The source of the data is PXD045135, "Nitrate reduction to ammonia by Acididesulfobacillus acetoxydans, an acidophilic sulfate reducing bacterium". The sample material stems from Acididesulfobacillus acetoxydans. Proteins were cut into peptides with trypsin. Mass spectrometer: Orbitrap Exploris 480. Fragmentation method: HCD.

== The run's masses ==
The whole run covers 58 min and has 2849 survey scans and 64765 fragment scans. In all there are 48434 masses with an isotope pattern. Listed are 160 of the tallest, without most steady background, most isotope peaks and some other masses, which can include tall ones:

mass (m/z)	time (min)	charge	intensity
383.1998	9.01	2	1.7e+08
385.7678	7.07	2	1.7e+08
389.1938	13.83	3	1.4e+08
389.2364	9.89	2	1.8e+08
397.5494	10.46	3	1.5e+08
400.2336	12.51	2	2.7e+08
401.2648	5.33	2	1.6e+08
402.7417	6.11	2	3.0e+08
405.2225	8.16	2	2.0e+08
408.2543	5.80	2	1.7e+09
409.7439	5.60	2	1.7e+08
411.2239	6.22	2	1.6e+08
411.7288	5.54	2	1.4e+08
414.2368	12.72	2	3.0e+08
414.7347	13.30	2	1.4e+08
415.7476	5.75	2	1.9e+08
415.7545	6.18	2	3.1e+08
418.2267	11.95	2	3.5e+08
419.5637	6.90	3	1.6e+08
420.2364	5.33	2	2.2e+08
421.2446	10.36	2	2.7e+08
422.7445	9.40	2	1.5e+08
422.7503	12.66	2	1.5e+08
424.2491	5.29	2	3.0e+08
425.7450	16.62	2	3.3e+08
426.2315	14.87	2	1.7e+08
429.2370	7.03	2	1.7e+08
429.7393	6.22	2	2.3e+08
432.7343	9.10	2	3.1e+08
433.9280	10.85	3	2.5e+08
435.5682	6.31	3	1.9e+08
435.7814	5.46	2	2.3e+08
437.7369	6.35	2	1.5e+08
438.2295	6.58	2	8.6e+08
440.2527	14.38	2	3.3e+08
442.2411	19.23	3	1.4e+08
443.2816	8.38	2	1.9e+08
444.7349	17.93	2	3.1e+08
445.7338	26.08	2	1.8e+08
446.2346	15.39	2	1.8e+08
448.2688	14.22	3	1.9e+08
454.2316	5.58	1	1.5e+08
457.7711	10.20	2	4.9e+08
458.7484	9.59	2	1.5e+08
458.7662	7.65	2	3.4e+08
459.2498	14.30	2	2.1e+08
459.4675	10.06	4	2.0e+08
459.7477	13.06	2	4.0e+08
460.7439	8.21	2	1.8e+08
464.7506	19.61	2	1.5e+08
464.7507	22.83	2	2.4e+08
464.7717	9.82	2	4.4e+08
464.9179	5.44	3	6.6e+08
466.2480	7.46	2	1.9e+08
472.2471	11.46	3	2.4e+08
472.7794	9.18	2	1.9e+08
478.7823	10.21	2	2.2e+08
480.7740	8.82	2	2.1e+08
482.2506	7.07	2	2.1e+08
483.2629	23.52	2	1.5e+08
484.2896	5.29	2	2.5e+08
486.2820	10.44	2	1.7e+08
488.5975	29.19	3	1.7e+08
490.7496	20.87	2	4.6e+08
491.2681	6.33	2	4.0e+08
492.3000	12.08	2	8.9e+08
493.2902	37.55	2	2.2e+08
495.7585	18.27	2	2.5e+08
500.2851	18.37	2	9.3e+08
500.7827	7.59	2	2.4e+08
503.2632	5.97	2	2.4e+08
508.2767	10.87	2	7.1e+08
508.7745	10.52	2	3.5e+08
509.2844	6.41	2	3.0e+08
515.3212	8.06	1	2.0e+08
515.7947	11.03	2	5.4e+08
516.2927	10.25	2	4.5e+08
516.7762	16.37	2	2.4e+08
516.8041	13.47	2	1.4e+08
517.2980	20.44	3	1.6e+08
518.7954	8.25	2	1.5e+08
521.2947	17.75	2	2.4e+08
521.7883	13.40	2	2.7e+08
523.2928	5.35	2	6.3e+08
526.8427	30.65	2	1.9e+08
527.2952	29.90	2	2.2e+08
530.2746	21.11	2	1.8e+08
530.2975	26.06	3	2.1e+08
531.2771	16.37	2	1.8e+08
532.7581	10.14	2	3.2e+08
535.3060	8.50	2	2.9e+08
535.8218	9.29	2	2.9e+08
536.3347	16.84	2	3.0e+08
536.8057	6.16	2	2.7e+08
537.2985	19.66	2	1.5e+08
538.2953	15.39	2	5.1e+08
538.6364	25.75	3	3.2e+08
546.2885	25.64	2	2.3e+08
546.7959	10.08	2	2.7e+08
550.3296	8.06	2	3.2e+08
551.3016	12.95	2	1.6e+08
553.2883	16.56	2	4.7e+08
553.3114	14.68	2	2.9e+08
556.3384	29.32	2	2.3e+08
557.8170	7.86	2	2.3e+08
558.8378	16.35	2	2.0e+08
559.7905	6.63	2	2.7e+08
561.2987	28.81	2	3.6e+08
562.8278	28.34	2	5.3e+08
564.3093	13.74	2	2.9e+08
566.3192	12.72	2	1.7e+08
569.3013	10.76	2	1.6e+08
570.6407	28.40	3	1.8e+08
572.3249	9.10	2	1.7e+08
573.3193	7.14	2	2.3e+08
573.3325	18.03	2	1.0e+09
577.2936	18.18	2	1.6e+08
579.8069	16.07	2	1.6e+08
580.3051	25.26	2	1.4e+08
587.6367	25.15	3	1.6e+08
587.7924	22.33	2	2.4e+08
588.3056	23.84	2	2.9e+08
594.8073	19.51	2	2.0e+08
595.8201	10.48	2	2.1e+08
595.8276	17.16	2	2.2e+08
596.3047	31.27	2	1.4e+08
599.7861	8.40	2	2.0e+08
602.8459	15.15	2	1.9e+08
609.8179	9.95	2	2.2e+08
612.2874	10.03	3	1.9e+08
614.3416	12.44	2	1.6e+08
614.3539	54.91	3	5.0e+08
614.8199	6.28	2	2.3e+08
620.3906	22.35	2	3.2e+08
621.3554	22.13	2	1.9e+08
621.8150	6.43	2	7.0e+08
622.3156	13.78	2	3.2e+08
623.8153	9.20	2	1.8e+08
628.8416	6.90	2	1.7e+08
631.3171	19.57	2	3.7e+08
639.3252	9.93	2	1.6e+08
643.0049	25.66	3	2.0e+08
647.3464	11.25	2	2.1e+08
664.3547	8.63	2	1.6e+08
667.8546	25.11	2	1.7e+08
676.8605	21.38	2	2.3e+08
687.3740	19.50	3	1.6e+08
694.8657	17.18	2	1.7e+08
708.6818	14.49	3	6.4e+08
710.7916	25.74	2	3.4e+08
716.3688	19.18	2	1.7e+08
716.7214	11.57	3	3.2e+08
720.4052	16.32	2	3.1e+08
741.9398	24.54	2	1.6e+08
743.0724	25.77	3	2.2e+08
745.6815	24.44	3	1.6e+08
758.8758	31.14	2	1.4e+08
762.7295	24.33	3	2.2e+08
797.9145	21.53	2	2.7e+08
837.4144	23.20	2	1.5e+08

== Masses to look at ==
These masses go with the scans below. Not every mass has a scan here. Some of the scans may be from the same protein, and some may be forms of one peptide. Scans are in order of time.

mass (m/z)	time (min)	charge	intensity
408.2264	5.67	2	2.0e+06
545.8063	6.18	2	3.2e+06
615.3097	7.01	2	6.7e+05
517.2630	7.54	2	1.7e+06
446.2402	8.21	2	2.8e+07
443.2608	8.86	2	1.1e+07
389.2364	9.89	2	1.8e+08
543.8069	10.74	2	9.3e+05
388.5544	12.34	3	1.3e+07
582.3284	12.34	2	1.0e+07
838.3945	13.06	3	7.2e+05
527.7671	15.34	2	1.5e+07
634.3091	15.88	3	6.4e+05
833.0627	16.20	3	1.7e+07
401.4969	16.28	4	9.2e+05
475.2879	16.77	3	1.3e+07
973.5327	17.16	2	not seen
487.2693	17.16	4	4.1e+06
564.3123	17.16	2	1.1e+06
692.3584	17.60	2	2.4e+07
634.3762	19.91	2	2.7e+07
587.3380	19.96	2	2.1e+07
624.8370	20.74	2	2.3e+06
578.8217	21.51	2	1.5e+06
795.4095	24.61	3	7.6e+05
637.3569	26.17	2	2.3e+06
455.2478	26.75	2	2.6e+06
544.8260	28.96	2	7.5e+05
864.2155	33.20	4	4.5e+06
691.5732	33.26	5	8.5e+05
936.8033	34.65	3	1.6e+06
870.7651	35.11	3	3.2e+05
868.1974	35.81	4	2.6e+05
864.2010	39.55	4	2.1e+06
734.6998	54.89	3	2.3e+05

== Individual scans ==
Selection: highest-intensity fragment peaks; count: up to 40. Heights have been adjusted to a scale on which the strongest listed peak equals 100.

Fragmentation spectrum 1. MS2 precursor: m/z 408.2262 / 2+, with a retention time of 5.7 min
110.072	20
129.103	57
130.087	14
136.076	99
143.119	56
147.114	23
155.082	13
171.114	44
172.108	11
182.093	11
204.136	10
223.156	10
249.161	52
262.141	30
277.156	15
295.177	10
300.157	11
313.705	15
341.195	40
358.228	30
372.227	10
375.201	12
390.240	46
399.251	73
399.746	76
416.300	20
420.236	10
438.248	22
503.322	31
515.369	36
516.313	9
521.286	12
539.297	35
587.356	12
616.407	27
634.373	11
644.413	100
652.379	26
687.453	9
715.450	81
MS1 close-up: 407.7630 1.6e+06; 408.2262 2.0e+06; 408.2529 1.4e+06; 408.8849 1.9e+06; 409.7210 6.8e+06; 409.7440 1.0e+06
Sequence: YLTPHGK
Probability correct: 99%
Protein: nitrate reductase (quinone) (DEACI_1355, A0A8S0WF62)
Fragment ions:
- y1, 147.114
- y2, 204.136
- y3, 341.195
- y4, 438.248
- y5, 539.297
- y6, 652.379
- b2, 277.156
- y1-H2O, 129.103
- y1-NH3, 130.087
- y4-H2O, 420.236
- y5-H2O, 521.286
- y6-H2O, 634.373
- a2, 249.161
- imm H, 110.072
- imm Y, 136.076

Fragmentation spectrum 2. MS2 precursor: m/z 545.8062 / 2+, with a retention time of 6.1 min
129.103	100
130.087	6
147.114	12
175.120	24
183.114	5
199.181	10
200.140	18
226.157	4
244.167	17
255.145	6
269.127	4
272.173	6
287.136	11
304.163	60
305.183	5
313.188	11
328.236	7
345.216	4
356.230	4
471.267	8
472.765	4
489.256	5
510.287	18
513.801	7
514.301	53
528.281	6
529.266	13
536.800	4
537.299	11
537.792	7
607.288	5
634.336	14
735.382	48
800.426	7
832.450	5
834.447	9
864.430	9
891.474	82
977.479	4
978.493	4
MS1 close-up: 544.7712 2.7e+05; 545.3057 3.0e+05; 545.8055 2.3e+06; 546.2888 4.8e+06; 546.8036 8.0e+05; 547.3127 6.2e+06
Sequence: AKGVTYAQPR
Probability correct: 99%
Protein: Glutamate mutase epsilon subunit (glmE, A0A8S0VVH7)
Fragment ions:
- y1, 175.120
- y2, 272.173
- y4, 471.267
- y5, 634.336
- y6, 735.382
- y7, 834.447
- y8, 891.474
- y9^2, 510.287
- b2, 200.140
- b4, 356.230
- y2-NH3, 255.145
- b2-NH3, 183.114
- a4, 328.236
- parent-H2O^2, 536.800
- parent-NH3^2, 537.299

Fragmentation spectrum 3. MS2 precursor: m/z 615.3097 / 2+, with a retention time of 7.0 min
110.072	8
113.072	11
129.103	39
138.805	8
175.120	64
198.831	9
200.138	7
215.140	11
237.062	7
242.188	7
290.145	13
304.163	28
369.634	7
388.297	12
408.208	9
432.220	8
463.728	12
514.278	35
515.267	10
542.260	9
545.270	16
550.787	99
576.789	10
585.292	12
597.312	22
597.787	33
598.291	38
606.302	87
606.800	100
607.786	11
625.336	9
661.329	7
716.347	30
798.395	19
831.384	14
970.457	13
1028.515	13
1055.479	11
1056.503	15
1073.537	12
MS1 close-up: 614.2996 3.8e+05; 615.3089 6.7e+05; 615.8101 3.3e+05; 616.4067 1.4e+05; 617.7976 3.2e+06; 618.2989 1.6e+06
Sequence: EIRDFHQER
Probability correct: 99%
Protein: Glutamate mutase epsilon subunit (glmE, A0A8S0VVH7)
Fragment ions:
- y1, 175.120
- y2, 304.163
- y3, 432.220
- y5, 716.347
- y6, 831.384
- y8^2, 550.787
- b5, 661.329
- b6, 798.395
- b7^2, 463.728
- b8, 1055.479
- y7-NH3, 970.457
- y8-NH3^2, 542.260
- a2, 215.140
- parent-H2O^2, 606.302
- parent-NH3^2, 606.800
- imm H, 110.072

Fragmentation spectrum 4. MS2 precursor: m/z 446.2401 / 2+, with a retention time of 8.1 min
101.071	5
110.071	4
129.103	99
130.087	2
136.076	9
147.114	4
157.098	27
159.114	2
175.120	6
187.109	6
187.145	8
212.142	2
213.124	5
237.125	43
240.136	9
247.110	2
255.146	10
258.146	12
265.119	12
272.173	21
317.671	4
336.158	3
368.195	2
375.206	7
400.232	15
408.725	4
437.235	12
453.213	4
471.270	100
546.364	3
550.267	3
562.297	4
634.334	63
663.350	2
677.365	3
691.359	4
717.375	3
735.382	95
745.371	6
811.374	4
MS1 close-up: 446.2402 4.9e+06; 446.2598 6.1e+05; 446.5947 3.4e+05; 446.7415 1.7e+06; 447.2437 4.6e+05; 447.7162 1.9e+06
Compared with scan 2, the neutral mass is about 199.13 Da lighter. Shared peaks include scan 2's y1, y2, y4, y5 and y6. Moved by the same mass: that scan's b4 to 157.098 (b2 here).
Sequence: GVTYAQPR
Probability correct: 99%
Protein: Glutamate mutase epsilon subunit (glmE, A0A8S0VVH7)
Fragment ions:
- y1, 175.120
- y2, 272.173
- y3, 400.232
- y4, 471.270
- y5, 634.334
- y5^2, 317.671
- y6, 735.382
- y6^2, 368.195
- b2, 157.098
- b3, 258.146
- y2-NH3, 255.146
- y6-H2O, 717.375
- y7-H2O^2, 408.725
- b3-H2O, 240.136
- a2, 129.103
- parent-H2O^2, 437.235
- TY-CO internal, 237.125
- TY-H2O internal, 247.110
- TY internal, 265.119
- TYA internal, 336.158
- imm Q, 101.071
- imm Y, 136.076

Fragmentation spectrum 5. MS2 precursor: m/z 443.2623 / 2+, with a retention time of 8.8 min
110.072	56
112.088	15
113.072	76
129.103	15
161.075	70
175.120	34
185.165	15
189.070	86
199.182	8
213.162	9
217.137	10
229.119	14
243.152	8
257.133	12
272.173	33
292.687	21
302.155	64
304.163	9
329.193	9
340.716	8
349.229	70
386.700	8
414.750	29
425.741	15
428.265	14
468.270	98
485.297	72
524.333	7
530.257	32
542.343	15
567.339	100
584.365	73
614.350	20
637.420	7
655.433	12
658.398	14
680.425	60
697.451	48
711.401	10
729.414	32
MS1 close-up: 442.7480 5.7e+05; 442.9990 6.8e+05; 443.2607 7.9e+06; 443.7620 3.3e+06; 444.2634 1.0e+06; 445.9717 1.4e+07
Sequence: GMLVGRPR
Probability correct: 99%
Protein: Glutamate mutase epsilon subunit (glmE, A0A8S0VVH7)
Fragment ions:
- y1, 175.120
- y2, 272.173
- y4, 485.297
- y4^2, 243.152
- y5, 584.365
- y5^2, 292.687
- y6, 697.451
- y6^2, 349.229
- y7^2, 414.750
- b2, 189.070
- b3, 302.155
- b6, 614.350
- b7, 711.401
- y4-NH3, 468.270
- y5-NH3, 567.339
- y6-NH3, 680.425
- y6-NH3^2, 340.716
- a2, 161.075
- LV-CO internal, 185.165
- LV internal, 213.162
- imm R-NH3, 112.088

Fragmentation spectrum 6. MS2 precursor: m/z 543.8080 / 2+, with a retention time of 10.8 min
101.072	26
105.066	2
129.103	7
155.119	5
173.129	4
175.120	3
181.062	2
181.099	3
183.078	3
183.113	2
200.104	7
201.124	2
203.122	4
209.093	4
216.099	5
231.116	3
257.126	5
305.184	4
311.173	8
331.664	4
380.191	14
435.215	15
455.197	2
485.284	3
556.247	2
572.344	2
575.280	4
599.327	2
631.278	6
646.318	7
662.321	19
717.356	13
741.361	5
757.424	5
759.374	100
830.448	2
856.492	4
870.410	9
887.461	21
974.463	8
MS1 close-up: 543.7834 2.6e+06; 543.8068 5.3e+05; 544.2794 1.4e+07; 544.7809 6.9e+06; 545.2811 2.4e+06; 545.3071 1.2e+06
Sequence: VMVGGAPVTQK
Probability correct: 90%
Protein: Cobalamin (Vitamin B12)-binding domain protein (DEACI_2060, A0A8S0WNL6)
Fragment ions:
- y5, 572.344
- y8, 757.424
- y9, 856.492
- b2, 231.116
- y1-H2O, 129.103
- a2, 203.122
- imm Q, 101.072
Likely co-fragmented peptide: AQGLAAAEAER (2+), giving y1 175.120, b2 200.104, b3 257.126, y5 575.280, y6 646.318, y7 717.356, y9 887.461

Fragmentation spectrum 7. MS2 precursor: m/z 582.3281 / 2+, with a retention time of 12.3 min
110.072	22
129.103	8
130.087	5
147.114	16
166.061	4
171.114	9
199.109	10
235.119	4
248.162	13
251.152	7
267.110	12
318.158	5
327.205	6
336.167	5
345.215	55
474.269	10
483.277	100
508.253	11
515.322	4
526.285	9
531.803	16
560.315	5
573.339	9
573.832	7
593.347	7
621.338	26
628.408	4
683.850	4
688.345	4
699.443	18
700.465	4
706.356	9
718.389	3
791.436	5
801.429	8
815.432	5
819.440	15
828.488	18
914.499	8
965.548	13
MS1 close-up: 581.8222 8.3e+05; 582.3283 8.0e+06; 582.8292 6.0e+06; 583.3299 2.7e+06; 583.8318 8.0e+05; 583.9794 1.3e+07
Sequence: TPHEALGIPTK
Probability correct: 99%
Protein: Glutamate mutase epsilon subunit (glmE, A0A8S0VVH7)
Fragment ions:
- y1, 147.114
- y2, 248.162
- y3, 345.215
- y5, 515.322
- y6, 628.408
- y7, 699.443
- y8, 828.488
- y9, 965.548
- y9^2, 483.277
- y10^2, 531.803
- b2, 199.109
- b3, 336.167
- b7, 706.356
- b8, 819.440
- y1-H2O, 129.103
- y1-NH3, 130.087
- y3-H2O, 327.205
- y9-H2O^2, 474.269
- b3-H2O, 318.158
- b7-H2O, 688.345
- b8-H2O, 801.429
- a2, 171.114
- PH internal, 235.119
- HE internal, 267.110
- imm H, 110.072

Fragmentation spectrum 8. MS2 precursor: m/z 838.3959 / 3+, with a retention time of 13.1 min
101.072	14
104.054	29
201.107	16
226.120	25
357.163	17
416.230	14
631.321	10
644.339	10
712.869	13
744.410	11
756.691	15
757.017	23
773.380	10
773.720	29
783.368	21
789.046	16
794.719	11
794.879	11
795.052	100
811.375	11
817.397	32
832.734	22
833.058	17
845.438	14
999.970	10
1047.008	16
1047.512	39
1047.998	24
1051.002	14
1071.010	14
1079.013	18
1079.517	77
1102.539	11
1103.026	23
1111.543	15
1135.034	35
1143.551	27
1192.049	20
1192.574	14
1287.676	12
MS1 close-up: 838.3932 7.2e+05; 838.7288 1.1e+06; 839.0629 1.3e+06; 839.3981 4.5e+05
Sequence: MPQGTTYM[Oxidation]YHAQDKTLNTPGSR
Probability correct: 85%
Protein: nitrate reductase (quinone) (DEACI_1355, A0A8S0WF62)
Fragment ions:
- y4, 416.230
- y6, 631.321
- y7, 744.410
- y8, 845.438
- y12, 1287.676
- y12^2, 644.339
- y13^2, 712.869
- y17^2, 999.970
- y19^2, 1079.013
- y21^3, 794.719
- b3, 357.163
- y19-CH4SO^2, 1047.008
- a2, 201.107
- parent-NH3^3, 832.734
- imm Q, 101.072
- imm M, 104.054

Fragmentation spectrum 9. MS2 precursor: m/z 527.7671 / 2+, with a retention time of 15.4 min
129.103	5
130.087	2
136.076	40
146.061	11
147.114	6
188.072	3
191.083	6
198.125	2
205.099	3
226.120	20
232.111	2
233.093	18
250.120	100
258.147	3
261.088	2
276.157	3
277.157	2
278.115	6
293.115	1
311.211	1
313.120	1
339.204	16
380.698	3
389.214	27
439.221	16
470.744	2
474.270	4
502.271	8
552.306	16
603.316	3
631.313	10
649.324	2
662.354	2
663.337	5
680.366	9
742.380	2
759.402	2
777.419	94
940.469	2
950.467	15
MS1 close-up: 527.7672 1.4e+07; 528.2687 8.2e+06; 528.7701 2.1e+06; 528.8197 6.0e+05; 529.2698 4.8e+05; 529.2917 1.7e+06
Sequence: NYPQIYEK
Probability correct: 99%
Protein: nitrate reductase (quinone) (DEACI_1355, A0A8S0WF62)
Fragment ions:
- y1, 147.114
- y2, 276.157
- y3, 439.221
- y4, 552.306
- y5, 680.366
- y6, 777.419
- y6^2, 389.214
- y7^2, 470.744
- b2, 278.115
- y1-H2O, 129.103
- y1-NH3, 130.087
- y2-H2O, 258.147
- y5-H2O, 662.354
- y5-NH3, 663.337
- y6-H2O, 759.402
- y6-NH3^2, 380.698
- b2-NH3, 261.088
- a2, 250.120
- PQ-CO internal, 198.125
- PQ internal, 226.120
- IY internal, 277.157
- YE internal, 293.115
- PQI internal, 339.204
- YPQI internal, 502.271
- PQIYE internal, 631.313
- imm Y, 136.076

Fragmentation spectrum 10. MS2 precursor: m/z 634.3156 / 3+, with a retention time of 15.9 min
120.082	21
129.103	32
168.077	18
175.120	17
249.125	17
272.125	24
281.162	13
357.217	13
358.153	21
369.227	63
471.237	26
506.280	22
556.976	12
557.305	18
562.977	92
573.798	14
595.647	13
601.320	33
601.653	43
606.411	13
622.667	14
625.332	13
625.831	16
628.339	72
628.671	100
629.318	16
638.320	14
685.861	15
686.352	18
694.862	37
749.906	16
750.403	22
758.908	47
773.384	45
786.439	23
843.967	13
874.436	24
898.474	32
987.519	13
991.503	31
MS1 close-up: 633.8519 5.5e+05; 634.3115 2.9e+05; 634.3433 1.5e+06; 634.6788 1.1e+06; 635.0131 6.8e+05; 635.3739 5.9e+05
Sequence: DWRAGETEAVPGRTMPK
Probability correct: 60%
Protein: nitrate reductase (quinone) (DEACI_1355, A0A8S0WF62), if the peptide is right
Fragment ions:
- y7, 786.439
- y1-H2O, 129.103

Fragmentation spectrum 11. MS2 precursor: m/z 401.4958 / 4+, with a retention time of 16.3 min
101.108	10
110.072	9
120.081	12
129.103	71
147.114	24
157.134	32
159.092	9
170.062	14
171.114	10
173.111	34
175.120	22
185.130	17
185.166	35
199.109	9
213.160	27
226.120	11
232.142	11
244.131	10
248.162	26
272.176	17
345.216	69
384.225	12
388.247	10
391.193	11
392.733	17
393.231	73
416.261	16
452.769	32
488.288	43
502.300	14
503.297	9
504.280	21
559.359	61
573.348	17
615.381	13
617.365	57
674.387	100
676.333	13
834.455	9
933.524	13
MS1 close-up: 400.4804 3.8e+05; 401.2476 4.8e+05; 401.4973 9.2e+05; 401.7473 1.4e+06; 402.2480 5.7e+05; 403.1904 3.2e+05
Relative to scan 7, the neutral mass is about 439.31 Da heavier. Shared peaks include scan 7's y1, y2 and y3.
Sequence: VIVKTPHEALGIPTK
Probability correct: 99%
Protein: Glutamate mutase epsilon subunit (glmE, A0A8S0VVH7)
Fragment ions:
- y1, 147.114
- y2, 248.162
- y3, 345.216
- y3^2, 173.111
- b2, 213.160
- b7^2, 388.247
- b8^2, 452.769
- b9^2, 488.288
- y1-H2O, 129.103
- a2, 185.166
- imm K, 101.108
- imm H, 110.072

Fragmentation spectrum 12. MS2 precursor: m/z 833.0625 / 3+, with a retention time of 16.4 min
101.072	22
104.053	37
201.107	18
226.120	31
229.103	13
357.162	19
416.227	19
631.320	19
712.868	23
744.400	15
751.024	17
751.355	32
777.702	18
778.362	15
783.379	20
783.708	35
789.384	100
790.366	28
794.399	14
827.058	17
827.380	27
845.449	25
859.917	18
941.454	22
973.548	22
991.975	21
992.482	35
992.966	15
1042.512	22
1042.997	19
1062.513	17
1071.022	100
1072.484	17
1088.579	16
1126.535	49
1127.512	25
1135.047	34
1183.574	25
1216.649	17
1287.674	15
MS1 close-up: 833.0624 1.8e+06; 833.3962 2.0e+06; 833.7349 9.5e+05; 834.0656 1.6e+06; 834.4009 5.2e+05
Relative to scan 8, the neutral mass is about 16.00 Da lighter. Shared peaks include that scan's b3, y4, y6, y7, y8, y12 and y13^2. Moved by the same mass, divided by the ion's charge: scan 8's y17^2 to 991.975, y19^2 to 1071.022, y21^3 to 789.384.
Sequence: MPQGTTYMYHAQDKTLNTPGSR
Probability correct: 99%
Protein: nitrate reductase (quinone) (DEACI_1355, A0A8S0WF62)
Fragment ions:
- y4, 416.227
- y6, 631.320
- y7, 744.400
- y8, 845.449
- y9, 973.548
- y10, 1088.579
- y11, 1216.649
- y12, 1287.674
- y13^2, 712.868
- y14^2, 794.399
- y15^2, 859.917
- y16^2, 941.454
- y17^2, 991.975
- y18^2, 1042.512
- y19^2, 1071.022
- y20^2, 1135.047
- y21^2, 1183.574
- y21^3, 789.384
- b2, 229.103
- b3, 357.162
- y19-NH3^2, 1062.513
- y20-NH3^2, 1126.535
- a2, 201.107
- parent-H2O^3, 827.058
- parent-NH3^3, 827.380
- PQ internal, 226.120
- imm Q, 101.072
- imm M, 104.053
- y17^2 13C, 992.482

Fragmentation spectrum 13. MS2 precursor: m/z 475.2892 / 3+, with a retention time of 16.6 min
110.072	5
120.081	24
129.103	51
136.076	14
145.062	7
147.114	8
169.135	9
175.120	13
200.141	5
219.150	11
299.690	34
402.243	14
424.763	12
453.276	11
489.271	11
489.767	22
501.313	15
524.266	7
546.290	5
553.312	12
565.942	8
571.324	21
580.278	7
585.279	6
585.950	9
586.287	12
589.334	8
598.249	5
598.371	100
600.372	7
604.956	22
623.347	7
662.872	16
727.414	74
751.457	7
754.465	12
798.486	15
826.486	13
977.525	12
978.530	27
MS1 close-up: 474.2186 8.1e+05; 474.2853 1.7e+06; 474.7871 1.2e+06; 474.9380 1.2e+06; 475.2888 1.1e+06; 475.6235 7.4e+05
Sequence: RVVESVGVPVQVR
Probability correct: 99%
Protein: Glutamate mutase epsilon subunit (glmE, A0A8S0VVH7)
Fragment ions:
- y1, 175.120
- y4, 501.313
- y5, 598.371
- y5^2, 299.690
- y7, 754.465
- b5, 571.324
- b7, 727.414
- b8, 826.486
- b2-NH3^2, 120.081
- b5-H2O, 553.312
- a8, 798.486

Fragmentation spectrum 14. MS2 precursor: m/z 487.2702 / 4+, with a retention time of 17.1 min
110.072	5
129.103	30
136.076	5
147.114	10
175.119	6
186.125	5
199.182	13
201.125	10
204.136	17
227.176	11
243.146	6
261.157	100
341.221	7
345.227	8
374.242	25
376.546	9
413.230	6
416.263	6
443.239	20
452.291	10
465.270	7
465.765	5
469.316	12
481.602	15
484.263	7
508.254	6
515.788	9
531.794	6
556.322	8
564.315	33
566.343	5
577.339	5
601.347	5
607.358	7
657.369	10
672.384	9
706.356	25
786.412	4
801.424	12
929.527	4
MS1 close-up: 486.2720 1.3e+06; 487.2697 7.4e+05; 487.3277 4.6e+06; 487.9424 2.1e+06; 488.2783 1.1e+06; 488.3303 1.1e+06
Sequence: TPHEALGIPTKEANAAGLR
Probability correct: 99%
Protein: Glutamate mutase epsilon subunit (glmE, A0A8S0VVH7)
Fragment ions:
- y1, 175.119
- y3, 345.227
- y4, 416.263
- y6, 601.347
- y7, 672.384
- y8, 801.424
- y9, 929.527
- y9^2, 465.270
- y10^2, 515.788
- y11^2, 564.315
- y11^3, 376.546
- b7, 706.356
- imm H, 110.072
Likely co-fragmented peptide: TKALYVETIGNPR (3+), giving y4 443.239, y5 556.322, b5 577.339, y6 657.369, y7 786.412

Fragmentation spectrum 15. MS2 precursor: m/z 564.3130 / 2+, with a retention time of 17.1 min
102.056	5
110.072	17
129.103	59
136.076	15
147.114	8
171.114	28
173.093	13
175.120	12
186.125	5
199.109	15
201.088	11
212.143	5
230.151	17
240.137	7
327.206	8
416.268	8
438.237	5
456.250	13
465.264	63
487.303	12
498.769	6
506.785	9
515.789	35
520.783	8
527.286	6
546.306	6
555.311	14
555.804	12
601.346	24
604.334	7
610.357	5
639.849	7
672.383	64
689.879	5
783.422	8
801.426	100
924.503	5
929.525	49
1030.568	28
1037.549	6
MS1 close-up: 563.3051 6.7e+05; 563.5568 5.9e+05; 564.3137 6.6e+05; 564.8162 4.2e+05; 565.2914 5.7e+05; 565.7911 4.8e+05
Compared with scan 14, this peptide measures about 818.44 Da lighter. The two peak together, so the shorter may have broken off the longer in the ion source. Shared peaks include scan 14's y1, y4, y6, y7, y8, y9, y9^2 and y10^2.
Sequence: PTKEANAAGLR
Probability correct: 99%
Protein: Glutamate mutase epsilon subunit (glmE, A0A8S0VVH7)
Fragment ions:
- y1, 175.120
- y4, 416.268
- y5, 487.303
- y6, 601.346
- y7, 672.383
- y8, 801.426
- y9, 929.525
- y9^2, 465.264
- y10, 1030.568
- y10^2, 515.789
- b2, 199.109
- b3, 327.206
- b4, 456.250
- b5, 527.286
- y8-H2O, 783.422
- y10-H2O^2, 506.785
- b4-H2O, 438.237
- a2, 171.114
- parent-H2O^2, 555.311
- parent-NH3^2, 555.804
- EA-CO internal, 173.093
- EA internal, 201.088
- TK-H2O internal, 212.143
- TK internal, 230.151
- imm E, 102.056

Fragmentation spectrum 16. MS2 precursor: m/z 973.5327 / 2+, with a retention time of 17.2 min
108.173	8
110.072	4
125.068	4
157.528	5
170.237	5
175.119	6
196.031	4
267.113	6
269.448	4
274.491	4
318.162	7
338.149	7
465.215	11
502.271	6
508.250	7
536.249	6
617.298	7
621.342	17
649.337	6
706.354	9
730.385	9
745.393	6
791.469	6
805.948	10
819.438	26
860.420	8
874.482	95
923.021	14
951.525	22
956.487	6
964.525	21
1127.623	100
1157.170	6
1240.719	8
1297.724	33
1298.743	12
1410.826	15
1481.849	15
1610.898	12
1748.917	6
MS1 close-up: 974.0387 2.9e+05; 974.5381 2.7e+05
Compared with scan 7, the neutral mass is about 782.41 Da heavier. Recurring here: that scan's b7 and b8. Shifted by that mass: scan 7's y3 to 1127.623 (y11 here), y5 to 1297.724 (y13 here), y6 to 1410.826 (y14 here), y7 to 1481.849 (y15 here), y8 to 1610.898 (y16 here).
Sequence: TPHEALGIPTKEANAAGLR
Probability correct: 99%
Protein: Glutamate mutase epsilon subunit (glmE, A0A8S0VVH7)
Fragment ions:
- y1, 175.119
- y11, 1127.623
- y12, 1240.719
- y13, 1297.724
- y14, 1410.826
- y15, 1481.849
- y16, 1610.898
- y16^2, 805.948
- y17^2, 874.482
- y18^2, 923.021
- b4, 465.215
- b5, 536.249
- b6, 649.337
- b7, 706.354
- b8, 819.438
- b14^2, 730.385
- b3-H2O, 318.162
- a6, 621.342
- parent-H2O^2, 964.525
- HE internal, 267.113
- HEA internal, 338.149
- imm H, 110.072

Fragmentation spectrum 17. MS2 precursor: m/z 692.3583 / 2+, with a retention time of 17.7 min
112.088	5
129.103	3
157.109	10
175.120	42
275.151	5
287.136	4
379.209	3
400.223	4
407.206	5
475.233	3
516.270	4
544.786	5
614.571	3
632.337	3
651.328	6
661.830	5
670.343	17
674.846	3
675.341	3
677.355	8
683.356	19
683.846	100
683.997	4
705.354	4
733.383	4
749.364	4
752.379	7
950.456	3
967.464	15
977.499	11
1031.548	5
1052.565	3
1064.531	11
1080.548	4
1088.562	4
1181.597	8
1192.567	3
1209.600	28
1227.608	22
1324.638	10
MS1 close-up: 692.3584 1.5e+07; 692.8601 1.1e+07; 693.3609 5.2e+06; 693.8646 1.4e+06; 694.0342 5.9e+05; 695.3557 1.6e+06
Sequence: RYSPFTTNIER
Probability correct: 99%
Protein: nitrate reductase (quinone) (DEACI_1355, A0A8S0WF62)
Fragment ions:
- y1, 175.120
- y5, 632.337
- y6, 733.383
- y8, 977.499
- y9, 1064.531
- y10, 1227.608
- b3, 407.206
- b5, 651.328
- b6, 752.379
- b8, 967.464
- b9, 1080.548
- b10, 1209.600
- y1-H2O, 157.109
- y2-NH3, 287.136
- y3-NH3, 400.223
- b8-H2O^2, 475.233
- b10-NH3, 1192.567
- a3, 379.209
- a10, 1181.597
- parent-H2O^2, 683.356
- parent-NH3^2, 683.846
- imm R-NH3, 112.088

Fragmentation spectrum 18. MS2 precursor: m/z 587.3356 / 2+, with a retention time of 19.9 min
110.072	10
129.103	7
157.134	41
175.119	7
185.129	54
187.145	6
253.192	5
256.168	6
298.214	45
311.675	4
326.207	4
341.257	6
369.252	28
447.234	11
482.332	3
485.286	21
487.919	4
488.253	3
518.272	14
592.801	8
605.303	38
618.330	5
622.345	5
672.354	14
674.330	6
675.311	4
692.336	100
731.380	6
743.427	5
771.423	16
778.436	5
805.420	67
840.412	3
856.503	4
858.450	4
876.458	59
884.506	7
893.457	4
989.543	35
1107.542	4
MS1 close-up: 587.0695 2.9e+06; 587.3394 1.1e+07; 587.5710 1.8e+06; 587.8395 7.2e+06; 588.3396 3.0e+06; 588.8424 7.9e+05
Sequence: AILALSSATNGR
Probability correct: 99%
Protein: nitrate reductase (quinone) (DEACI_1355, A0A8S0WF62)
Fragment ions:
- y1, 175.119
- y4, 447.234
- y5, 518.272
- y6, 605.303
- y7, 692.336
- y8, 805.420
- y9, 876.458
- y10, 989.543
- b2, 185.129
- b3, 298.214
- b4, 369.252
- b5, 482.332
- y7-H2O, 674.330
- y7-NH3, 675.311
- y9-H2O, 858.450
- a2, 157.134
- a4, 341.257
Likely co-fragmented peptide: ERIMAAVLPEKDVDGVHPVNR (4+), giving y4 485.286, y5 622.345, b6 672.354, b7 771.423, y7 778.436, b8 884.506, y8 893.457

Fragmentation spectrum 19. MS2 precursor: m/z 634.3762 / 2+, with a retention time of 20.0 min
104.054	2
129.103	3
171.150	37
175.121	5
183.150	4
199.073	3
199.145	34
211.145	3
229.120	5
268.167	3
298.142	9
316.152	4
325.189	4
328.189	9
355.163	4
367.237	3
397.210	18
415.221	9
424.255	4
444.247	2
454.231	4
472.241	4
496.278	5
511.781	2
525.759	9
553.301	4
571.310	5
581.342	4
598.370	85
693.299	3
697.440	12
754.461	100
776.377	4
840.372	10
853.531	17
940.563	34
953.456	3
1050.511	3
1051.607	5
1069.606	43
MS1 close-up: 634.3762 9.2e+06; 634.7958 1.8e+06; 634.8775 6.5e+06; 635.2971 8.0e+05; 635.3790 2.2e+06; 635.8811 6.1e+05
Compared with scan 13, the neutral mass is about 156.11 Da lighter. Shared peaks include scan 13's y1, y5 and y7. Shifted by that mass: that scan's b5 to 415.221 (b4 here), b7 to 571.310 (b6 here).
Sequence: VVESVGVPVQVR
Probability correct: 99%
Protein: Glutamate mutase epsilon subunit (glmE, A0A8S0VVH7)
Fragment ions:
- y1, 175.121
- y5, 598.370
- y6, 697.440
- y7, 754.461
- y8, 853.531
- y9, 940.563
- y10, 1069.606
- b2, 199.145
- b3, 328.189
- b4, 415.221
- b6, 571.310
- y5-NH3, 581.342
- b4-H2O, 397.210
- b5-H2O, 496.278
- b6-H2O, 553.301
- a2, 171.150
- VE internal, 229.120
- VES-H2O internal, 298.142
- VES internal, 316.152
- PVQ internal, 325.189
- VPVQ internal, 424.255
Likely co-fragmented peptide: MSPLFDQM[Oxidation]QR (2+), giving y5 693.299, y6 840.372, y7 953.456, y8 1050.511

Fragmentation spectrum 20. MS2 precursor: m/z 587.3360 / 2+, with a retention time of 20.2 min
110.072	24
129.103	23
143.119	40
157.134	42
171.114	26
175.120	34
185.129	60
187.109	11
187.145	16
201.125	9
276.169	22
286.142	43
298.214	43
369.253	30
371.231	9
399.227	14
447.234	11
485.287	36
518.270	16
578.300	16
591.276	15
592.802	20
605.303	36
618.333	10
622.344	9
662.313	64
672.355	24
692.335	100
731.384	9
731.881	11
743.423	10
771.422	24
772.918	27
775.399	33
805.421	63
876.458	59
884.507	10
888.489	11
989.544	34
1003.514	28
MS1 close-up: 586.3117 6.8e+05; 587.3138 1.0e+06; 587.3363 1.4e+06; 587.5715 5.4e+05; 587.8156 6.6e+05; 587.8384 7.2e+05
Same precursor as scan 18 and at about the same time. Recurring here: that scan's y1, y4, y5, y6, y7, y8, y9 and y10.
Sequence: AILALSSATNGR
Probability correct: 99%
Protein: nitrate reductase (quinone) (DEACI_1355, A0A8S0WF62)
Fragment ions:
- y1, 175.120
- y4, 447.234
- y5, 518.270
- y6, 605.303
- y7, 692.335
- y8, 805.421
- y9, 876.458
- y10, 989.544
- b2, 185.129
- b3, 298.214
- b4, 369.253
- a2, 157.134
- LS internal, 201.125
Likely co-fragmented peptide: ERIMAAVLPEKDVDGVHPVNR (4+), giving y4 485.287, y5 622.344, b6 672.355, b7 771.422, b8 884.507

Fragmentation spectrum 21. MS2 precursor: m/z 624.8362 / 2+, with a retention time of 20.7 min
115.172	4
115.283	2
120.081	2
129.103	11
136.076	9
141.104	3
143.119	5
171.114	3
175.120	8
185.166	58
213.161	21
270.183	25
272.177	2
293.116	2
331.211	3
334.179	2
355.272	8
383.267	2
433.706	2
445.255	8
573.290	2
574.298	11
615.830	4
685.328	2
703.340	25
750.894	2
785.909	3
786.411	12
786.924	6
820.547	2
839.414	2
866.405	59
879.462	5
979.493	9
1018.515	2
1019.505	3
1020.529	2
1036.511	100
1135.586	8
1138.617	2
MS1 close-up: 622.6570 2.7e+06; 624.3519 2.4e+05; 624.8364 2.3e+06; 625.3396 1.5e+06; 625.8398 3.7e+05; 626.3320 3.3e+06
Sequence: LVGLYEENGVR
Probability correct: 99%
Protein: Glutamate mutase epsilon subunit (glmE, A0A8S0VVH7)
Fragment ions:
- y1, 175.120
- y3, 331.211
- y4, 445.255
- y5, 574.298
- y6, 703.340
- y7, 866.405
- y7^2, 433.706
- y8, 979.493
- y9, 1036.511
- y10, 1135.586
- b2, 213.161
- b3, 270.183
- b4, 383.267
- y6-H2O, 685.328
- b7-H2O, 786.411
- a2, 185.166
- a4, 355.272
- parent-H2O^2, 615.830
- GL-CO internal, 143.119
- GL internal, 171.114
- YE internal, 293.116
- GLY internal, 334.179
- imm Y, 136.076

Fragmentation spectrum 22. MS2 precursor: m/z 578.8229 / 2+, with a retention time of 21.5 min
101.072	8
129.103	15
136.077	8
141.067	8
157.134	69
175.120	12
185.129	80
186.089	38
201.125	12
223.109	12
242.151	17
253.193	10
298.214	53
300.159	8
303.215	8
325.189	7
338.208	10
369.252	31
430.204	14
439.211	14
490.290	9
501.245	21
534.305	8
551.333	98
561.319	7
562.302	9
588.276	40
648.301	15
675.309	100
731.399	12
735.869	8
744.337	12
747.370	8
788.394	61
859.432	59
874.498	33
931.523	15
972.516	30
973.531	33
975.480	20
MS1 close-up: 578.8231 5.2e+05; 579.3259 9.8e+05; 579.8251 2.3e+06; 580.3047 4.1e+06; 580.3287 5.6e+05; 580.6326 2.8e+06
Against scan 18, the neutral mass is about 17.03 Da lighter. Shared peaks include that scan's b2, b3, b4 and y1. Shifted by that mass: that scan's y4 to 430.204, y5 to 501.245, y6 to 588.276, y7 to 675.309, y8 to 788.394.
Sequence: AILALSSATN[Ammonia-loss]GR
Probability correct: 70%
Protein: nitrate reductase (quinone) (DEACI_1355, A0A8S0WF62), if the peptide is right
Fragment ions:
- y1, 175.120
- y4, 430.204
- y5, 501.245
- y6, 588.276
- y7, 675.309
- y8, 788.394
- y9, 859.432
- y10, 972.516
- b2, 185.129
- b3, 298.214
- b4, 369.252
- a2, 157.134
- LS internal, 201.125

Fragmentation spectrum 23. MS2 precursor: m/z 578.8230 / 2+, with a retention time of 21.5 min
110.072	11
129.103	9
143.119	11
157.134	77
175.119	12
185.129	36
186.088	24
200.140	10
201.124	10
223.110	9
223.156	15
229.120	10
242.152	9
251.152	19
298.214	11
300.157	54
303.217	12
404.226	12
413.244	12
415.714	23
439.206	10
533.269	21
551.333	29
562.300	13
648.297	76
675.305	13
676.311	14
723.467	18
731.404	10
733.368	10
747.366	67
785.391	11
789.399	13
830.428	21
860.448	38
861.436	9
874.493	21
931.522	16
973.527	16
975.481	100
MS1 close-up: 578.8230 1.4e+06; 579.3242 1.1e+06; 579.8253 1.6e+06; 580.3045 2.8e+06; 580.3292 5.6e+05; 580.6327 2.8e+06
Sequence: AILALSSATN[Ammonia-loss]GR
Probability correct: 35%
Protein: nitrate reductase (quinone) (DEACI_1355, A0A8S0WF62), if the peptide is right
Fragment ions:
- y1, 175.119
- y7, 675.305
- b2, 185.129
- b3, 298.214
- a2, 157.134

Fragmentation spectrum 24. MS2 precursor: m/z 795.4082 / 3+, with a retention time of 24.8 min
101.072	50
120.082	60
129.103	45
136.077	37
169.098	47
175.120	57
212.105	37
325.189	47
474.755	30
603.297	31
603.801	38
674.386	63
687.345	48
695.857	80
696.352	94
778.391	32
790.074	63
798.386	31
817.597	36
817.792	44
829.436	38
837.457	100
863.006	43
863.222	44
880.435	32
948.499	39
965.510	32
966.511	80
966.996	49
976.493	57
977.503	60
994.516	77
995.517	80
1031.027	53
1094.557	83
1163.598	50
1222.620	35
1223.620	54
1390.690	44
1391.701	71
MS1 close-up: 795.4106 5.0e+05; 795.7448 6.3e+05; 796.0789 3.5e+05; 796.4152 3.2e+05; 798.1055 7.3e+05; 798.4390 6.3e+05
Sequence: NPLGAHGISFPAQEQYEELKR
Probability correct: 90%
Protein: nitrate reductase (quinone) (DEACI_1355, A0A8S0WF62)
Fragment ions:
- y1, 175.120
- y5, 674.386
- y6, 837.457
- y7, 965.510
- y8, 1094.557
- y9, 1222.620
- y11, 1390.690
- y11^2, 695.857
- b2, 212.105
- b3, 325.189
- b10, 994.516
- y7-NH3, 948.499
- y7-NH3^2, 474.755
- y9-NH3^2, 603.297
- y11-NH3^2, 687.345
- b9-H2O, 829.436
- b10-H2O, 976.493
- b10-NH3, 977.503
- PA internal, 169.098
- imm Q, 101.072
- imm F, 120.082
- imm Y, 136.077
- y9-NH3^2 13C, 603.801
- y11^2 13C, 696.352
- b10 13C, 995.517
- y11 13C, 1391.701

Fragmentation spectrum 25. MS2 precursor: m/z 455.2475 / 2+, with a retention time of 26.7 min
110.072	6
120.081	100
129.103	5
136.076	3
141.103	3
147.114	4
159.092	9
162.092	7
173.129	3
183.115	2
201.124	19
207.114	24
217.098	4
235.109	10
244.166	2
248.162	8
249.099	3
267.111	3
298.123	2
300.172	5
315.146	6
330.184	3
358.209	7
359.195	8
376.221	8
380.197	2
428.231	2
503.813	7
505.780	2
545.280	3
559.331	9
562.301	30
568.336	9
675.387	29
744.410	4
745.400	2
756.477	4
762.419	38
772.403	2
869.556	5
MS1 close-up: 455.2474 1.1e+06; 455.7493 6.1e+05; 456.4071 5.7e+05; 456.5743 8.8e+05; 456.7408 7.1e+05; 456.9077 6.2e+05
Sequence: FSLWQTK
Probability correct: 99%
Protein: Ferritin-like superfamily (DEACI_1823, A0A8S0X4Y0)
Fragment ions:
- y1, 147.114
- y2, 248.162
- y3, 376.221
- y4, 562.301
- y5, 675.387
- y6, 762.419
- b2, 235.109
- y1-H2O, 129.103
- y3-H2O, 358.209
- y3-NH3, 359.195
- y4-NH3, 545.280
- y6-H2O, 744.410
- b2-H2O, 217.098
- b3-H2O, 330.184
- a2, 207.114
- SL-CO internal, 173.129
- SL-H2O internal, 183.115
- SL internal, 201.124
- LW internal, 300.172
- WQ internal, 315.146
- LWQ internal, 428.231
- imm F, 120.081
- imm W, 159.092

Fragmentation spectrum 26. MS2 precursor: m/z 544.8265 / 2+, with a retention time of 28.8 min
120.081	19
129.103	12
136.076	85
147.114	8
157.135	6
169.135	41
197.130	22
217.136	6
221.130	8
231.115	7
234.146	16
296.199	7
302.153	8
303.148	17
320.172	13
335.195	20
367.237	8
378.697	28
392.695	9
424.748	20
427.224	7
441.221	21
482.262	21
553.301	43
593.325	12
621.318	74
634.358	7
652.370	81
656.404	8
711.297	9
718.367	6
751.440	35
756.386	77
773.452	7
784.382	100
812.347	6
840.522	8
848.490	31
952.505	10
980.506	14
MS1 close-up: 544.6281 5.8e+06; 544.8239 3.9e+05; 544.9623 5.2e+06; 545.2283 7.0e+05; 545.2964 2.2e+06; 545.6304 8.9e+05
Sequence: FTALGPLLEK
Probability correct: 90%
Protein: nitrate reductase (quinone) (DEACI_1355, A0A8S0WF62)
Fragment ions:
- y1, 147.114
- y6, 656.404
- y8, 840.522
- y1-H2O, 129.103
- b2-H2O, 231.115
- b3-H2O, 302.153
- a2, 221.130
- imm F, 120.081
Likely co-fragmented peptide: YRPFGYPVVAFTSK (3+), giving y2 234.146, b2 320.172, y3 335.195, y4 482.262, y5 553.301, b5 621.318, y6 652.370, b6 784.382, y8 848.490, b8 980.506

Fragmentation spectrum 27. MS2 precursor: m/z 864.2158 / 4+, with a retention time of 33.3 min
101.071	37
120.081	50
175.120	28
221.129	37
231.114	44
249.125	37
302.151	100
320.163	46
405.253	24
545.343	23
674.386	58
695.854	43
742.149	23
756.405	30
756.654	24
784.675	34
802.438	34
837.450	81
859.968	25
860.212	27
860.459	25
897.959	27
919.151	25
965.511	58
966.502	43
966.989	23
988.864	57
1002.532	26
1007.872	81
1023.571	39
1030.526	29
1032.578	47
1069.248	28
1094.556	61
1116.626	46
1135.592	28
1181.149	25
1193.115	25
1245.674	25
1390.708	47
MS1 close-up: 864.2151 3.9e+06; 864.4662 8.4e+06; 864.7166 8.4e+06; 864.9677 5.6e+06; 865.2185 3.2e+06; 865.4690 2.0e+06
Against scan 24, the neutral mass is about 1069.63 Da heavier. The peaks in common include that scan's y1, y5, y6, y7, y8, y11 and y11^2.
Sequence: FTALGPLLEKNPLGAHGISFPAQEQYEELKR
Probability correct: 99%
Protein: nitrate reductase (quinone) (DEACI_1355, A0A8S0WF62)
Fragment ions:
- y1, 175.120
- y4, 545.343
- y5, 674.386
- y6, 837.450
- y7, 965.511
- y8, 1094.556
- y11, 1390.708
- y11^2, 695.854
- y15^2, 897.959
- y16^2, 966.502
- y18^2, 1030.526
- y20^2, 1135.592
- y26^3, 988.864
- y27^3, 1007.872
- y29^3, 1069.248
- b2, 249.125
- b3, 320.163
- b20^2, 1032.578
- b22^2, 1116.626
- b2-H2O, 231.114
- b3-H2O, 302.151
- b20-H2O^2, 1023.571
- a2, 221.129
- parent-NH3^4, 859.968
- imm Q, 101.071
- imm F, 120.081
- parent-NH3^4 13C, 860.212
- parent-NH3^4 13C2, 860.459

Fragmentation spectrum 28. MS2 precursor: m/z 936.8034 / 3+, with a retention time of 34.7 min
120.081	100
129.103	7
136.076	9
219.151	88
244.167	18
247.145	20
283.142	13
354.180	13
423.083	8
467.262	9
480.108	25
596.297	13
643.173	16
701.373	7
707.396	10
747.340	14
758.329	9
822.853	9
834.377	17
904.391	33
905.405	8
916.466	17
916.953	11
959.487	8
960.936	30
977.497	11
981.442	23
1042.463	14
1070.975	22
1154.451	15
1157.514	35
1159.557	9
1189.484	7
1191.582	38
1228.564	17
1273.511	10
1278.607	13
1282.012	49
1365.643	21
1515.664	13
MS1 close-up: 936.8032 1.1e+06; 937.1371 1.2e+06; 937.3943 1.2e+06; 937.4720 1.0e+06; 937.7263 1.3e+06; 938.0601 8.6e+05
Sequence: LTFDSITAQPGQAISSPIFSGNTEGNR
Probability correct: 90%
Protein: nitrate reductase (quinone) (DEACI_1355, A0A8S0WF62)
Fragment ions:
- y7, 747.340
- y8, 834.377
- y9, 981.442
- y11, 1191.582
- y11^2, 596.297
- y12, 1278.607
- y13, 1365.643
- b9, 977.497
- b9-H2O, 959.487
- QPG internal, 283.142
- AQPG internal, 354.180
- PGQAI internal, 467.262
- imm F, 120.081

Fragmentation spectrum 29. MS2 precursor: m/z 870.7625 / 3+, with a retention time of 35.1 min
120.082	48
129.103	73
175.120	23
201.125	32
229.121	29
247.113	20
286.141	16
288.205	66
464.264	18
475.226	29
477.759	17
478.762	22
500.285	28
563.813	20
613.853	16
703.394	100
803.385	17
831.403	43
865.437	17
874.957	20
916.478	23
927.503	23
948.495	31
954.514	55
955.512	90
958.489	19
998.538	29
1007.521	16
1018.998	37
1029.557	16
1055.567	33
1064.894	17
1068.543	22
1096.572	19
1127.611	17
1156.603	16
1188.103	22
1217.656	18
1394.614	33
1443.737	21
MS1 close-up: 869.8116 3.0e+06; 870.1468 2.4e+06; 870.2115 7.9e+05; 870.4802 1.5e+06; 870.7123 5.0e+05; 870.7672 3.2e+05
Sequence: DIVM[Oxidation]VPLMHDSPDELAQPFGQVR
Probability correct: 90%
Protein: nitrate reductase (quinone) (DEACI_1355, A0A8S0WF62)
Fragment ions:
- y1, 175.120
- y6, 703.394
- y13, 1443.737
- y18^2, 1018.998
- y19^2, 1068.543
- b2, 229.121
- b4, 475.226
- y10-H2O^2, 563.813
- a2, 201.125
- imm F, 120.082

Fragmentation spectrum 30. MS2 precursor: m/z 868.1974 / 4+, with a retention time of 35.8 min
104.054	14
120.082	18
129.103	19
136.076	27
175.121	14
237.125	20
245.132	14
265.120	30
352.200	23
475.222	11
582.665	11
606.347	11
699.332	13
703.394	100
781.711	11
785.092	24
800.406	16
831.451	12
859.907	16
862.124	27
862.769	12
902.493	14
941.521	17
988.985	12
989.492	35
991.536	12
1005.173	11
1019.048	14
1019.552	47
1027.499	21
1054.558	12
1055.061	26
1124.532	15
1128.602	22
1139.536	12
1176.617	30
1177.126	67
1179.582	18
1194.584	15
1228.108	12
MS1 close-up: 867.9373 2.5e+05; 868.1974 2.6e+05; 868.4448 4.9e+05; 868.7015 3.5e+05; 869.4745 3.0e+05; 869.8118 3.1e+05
Sequence: TYLPGLSKDIVM[Oxidation]VPLMHDSPDELAQPFGQVR
Probability correct: 35%
Lower-ranked matches: TYLPGLSKDIVMVPLM[Oxidation]HDSPDELAQPFGQVR (confidence 25%)
The fragments leave the site open.
Protein: nitrate reductase (quinone) (DEACI_1355, A0A8S0WF62), if the peptide is right
Fragment ions for the first candidate:
- y1, 175.121
- y5, 606.347
- y6, 703.394
- y6^2, 352.200
- y7, 831.451
- y8, 902.493
- b2, 265.120
- b22^2, 1228.108
- a2, 237.125
- DIVM[Oxidation] internal, 475.222
- imm M, 104.054
- imm F, 120.082
- imm Y, 136.076

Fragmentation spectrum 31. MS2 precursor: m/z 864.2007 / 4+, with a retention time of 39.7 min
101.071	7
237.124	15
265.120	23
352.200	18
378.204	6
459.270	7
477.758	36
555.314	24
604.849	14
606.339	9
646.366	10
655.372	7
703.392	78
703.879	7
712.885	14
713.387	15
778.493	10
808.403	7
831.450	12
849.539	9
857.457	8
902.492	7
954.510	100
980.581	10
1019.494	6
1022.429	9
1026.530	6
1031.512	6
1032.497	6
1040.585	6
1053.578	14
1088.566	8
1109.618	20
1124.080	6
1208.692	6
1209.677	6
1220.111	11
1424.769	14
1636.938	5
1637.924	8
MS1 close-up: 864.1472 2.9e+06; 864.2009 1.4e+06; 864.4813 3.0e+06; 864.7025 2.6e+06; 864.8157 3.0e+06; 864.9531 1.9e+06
Sequence: TYLPGLSKDIVMVPLMHDSPDELAQPFGQVR
Probability correct: 90%
Protein: nitrate reductase (quinone) (DEACI_1355, A0A8S0WF62)
Fragment ions:
- y4, 459.270
- y5, 606.339
- y6, 703.392
- y6^2, 352.200
- y7, 831.450
- y8, 902.492
- b2, 265.120
- b3, 378.204
- b22^2, 1220.111
- a2, 237.124
- imm Q, 101.071
Likely co-fragmented peptide: VVNRPVIAMEVTDIVPPWNEAIK (3+), giving b7 778.493, b8 849.539, y7 857.457, y8 954.510, b9 980.581, y9 1053.578, b10 1109.618, b11 1208.692, b13 1424.769

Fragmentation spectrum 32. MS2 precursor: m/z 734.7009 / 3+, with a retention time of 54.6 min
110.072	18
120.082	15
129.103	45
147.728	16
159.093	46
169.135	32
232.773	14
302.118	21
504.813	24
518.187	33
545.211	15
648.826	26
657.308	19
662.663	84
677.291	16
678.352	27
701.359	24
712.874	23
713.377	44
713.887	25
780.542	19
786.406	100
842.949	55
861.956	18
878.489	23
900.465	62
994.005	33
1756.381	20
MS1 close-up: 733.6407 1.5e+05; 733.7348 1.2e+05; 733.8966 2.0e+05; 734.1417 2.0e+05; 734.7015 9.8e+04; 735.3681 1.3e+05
Sequence: TDWDIFKSLAERFSEMAR
Probability correct: 90%
Protein: nitrate reductase (quinone) (DEACI_1355, A0A8S0WF62)
Fragment ions:
- y11^2, 648.826
- y12^2, 712.874
- y13^2, 786.406
- y14^2, 842.949
- y15^2, 900.465
- b4, 518.187
- DW internal, 302.118
- imm F, 120.082
- imm W, 159.093

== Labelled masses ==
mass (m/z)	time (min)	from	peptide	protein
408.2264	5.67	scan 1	YLTPHGK	nitrate reductase (quinone) (A0A8S0WF62)
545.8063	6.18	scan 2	AKGVTYAQPR	glmE
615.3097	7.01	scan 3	EIRDFHQER	glmE
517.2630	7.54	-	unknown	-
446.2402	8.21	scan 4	GVTYAQPR	glmE
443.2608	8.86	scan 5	GMLVGRPR	glmE
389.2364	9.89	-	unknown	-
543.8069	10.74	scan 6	VMVGGAPVTQK	Cobalamin (Vitamin B12)-binding domain protein (A0A8S0WNL6)
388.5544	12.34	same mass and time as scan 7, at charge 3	TPHEALGIPTK	glmE
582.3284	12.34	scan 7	TPHEALGIPTK	glmE
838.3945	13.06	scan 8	MPQGTTYM[Oxidation]YHAQDKTLNTPGSR	nitrate reductase (quinone) (A0A8S0WF62)
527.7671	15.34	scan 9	NYPQIYEK	nitrate reductase (quinone) (A0A8S0WF62)
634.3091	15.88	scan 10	DWRAGETEAVPGRTMPK (uncertain)	nitrate reductase (quinone) (A0A8S0WF62), if the peptide is right
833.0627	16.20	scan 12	MPQGTTYMYHAQDKTLNTPGSR	nitrate reductase (quinone) (A0A8S0WF62)
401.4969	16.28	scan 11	VIVKTPHEALGIPTK	glmE
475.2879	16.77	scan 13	RVVESVGVPVQVR	glmE
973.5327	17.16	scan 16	TPHEALGIPTKEANAAGLR	glmE
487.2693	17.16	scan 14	TPHEALGIPTKEANAAGLR	glmE
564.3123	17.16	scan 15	PTKEANAAGLR	glmE
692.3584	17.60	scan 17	RYSPFTTNIER	nitrate reductase (quinone) (A0A8S0WF62)
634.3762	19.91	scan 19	VVESVGVPVQVR	glmE
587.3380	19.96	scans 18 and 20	AILALSSATNGR	nitrate reductase (quinone) (A0A8S0WF62)
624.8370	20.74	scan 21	LVGLYEENGVR	glmE
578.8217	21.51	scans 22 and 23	AILALSSATN[Ammonia-loss]GR (uncertain)	nitrate reductase (quinone) (A0A8S0WF62), if the peptide is right
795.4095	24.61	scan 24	NPLGAHGISFPAQEQYEELKR	nitrate reductase (quinone) (A0A8S0WF62)
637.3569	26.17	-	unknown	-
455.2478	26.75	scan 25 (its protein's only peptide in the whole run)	FSLWQTK	Ferritin-like superfamily (A0A8S0X4Y0) (rests on one peptide)
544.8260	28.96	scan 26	FTALGPLLEK	nitrate reductase (quinone) (A0A8S0WF62)
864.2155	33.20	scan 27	FTALGPLLEKNPLGAHGISFPAQEQYEELKR	nitrate reductase (quinone) (A0A8S0WF62)
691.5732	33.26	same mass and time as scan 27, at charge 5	FTALGPLLEKNPLGAHGISFPAQEQYEELKR	nitrate reductase (quinone) (A0A8S0WF62)
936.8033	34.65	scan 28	LTFDSITAQPGQAISSPIFSGNTEGNR	nitrate reductase (quinone) (A0A8S0WF62)
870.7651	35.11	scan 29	DIVM[Oxidation]VPLMHDSPDELAQPFGQVR	nitrate reductase (quinone) (A0A8S0WF62)
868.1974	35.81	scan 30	TYLPGLSKDIVM[Oxidation]VPLMHDSPDELAQPFGQVR (only a guess)	nitrate reductase (quinone) (A0A8S0WF62), if the peptide is right
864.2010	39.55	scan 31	TYLPGLSKDIVMVPLMHDSPDELAQPFGQVR	nitrate reductase (quinone) (A0A8S0WF62)
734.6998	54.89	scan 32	TDWDIFKSLAERFSEMAR	nitrate reductase (quinone) (A0A8S0WF62)

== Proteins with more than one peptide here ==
- Scans 1, 8, 9, 12, 17, 18, 20, 24, 26, 27, 28, 29, 31 and 32: 12 peptides of nitrate reductase (quinone) (DEACI_1355, A0A8S0WF62). These scans cover residues 811-859, 883-921, 947-958, 987-1024, 1081-1087 and 1147-1168 of its 1228 residues. Scans 10, 22, 23 and 30 may belong here too.
- Scans 2, 3, 4, 5, 7, 11, 13, 14, 15, 16, 19 and 21: 11 peptides of Glutamate mutase epsilon subunit (glmE, A0A8S0VVH7). These scans cover residues 57-66, 137-149, 200-210, 323-345, 441-449 and 476-483 of its 484 residues.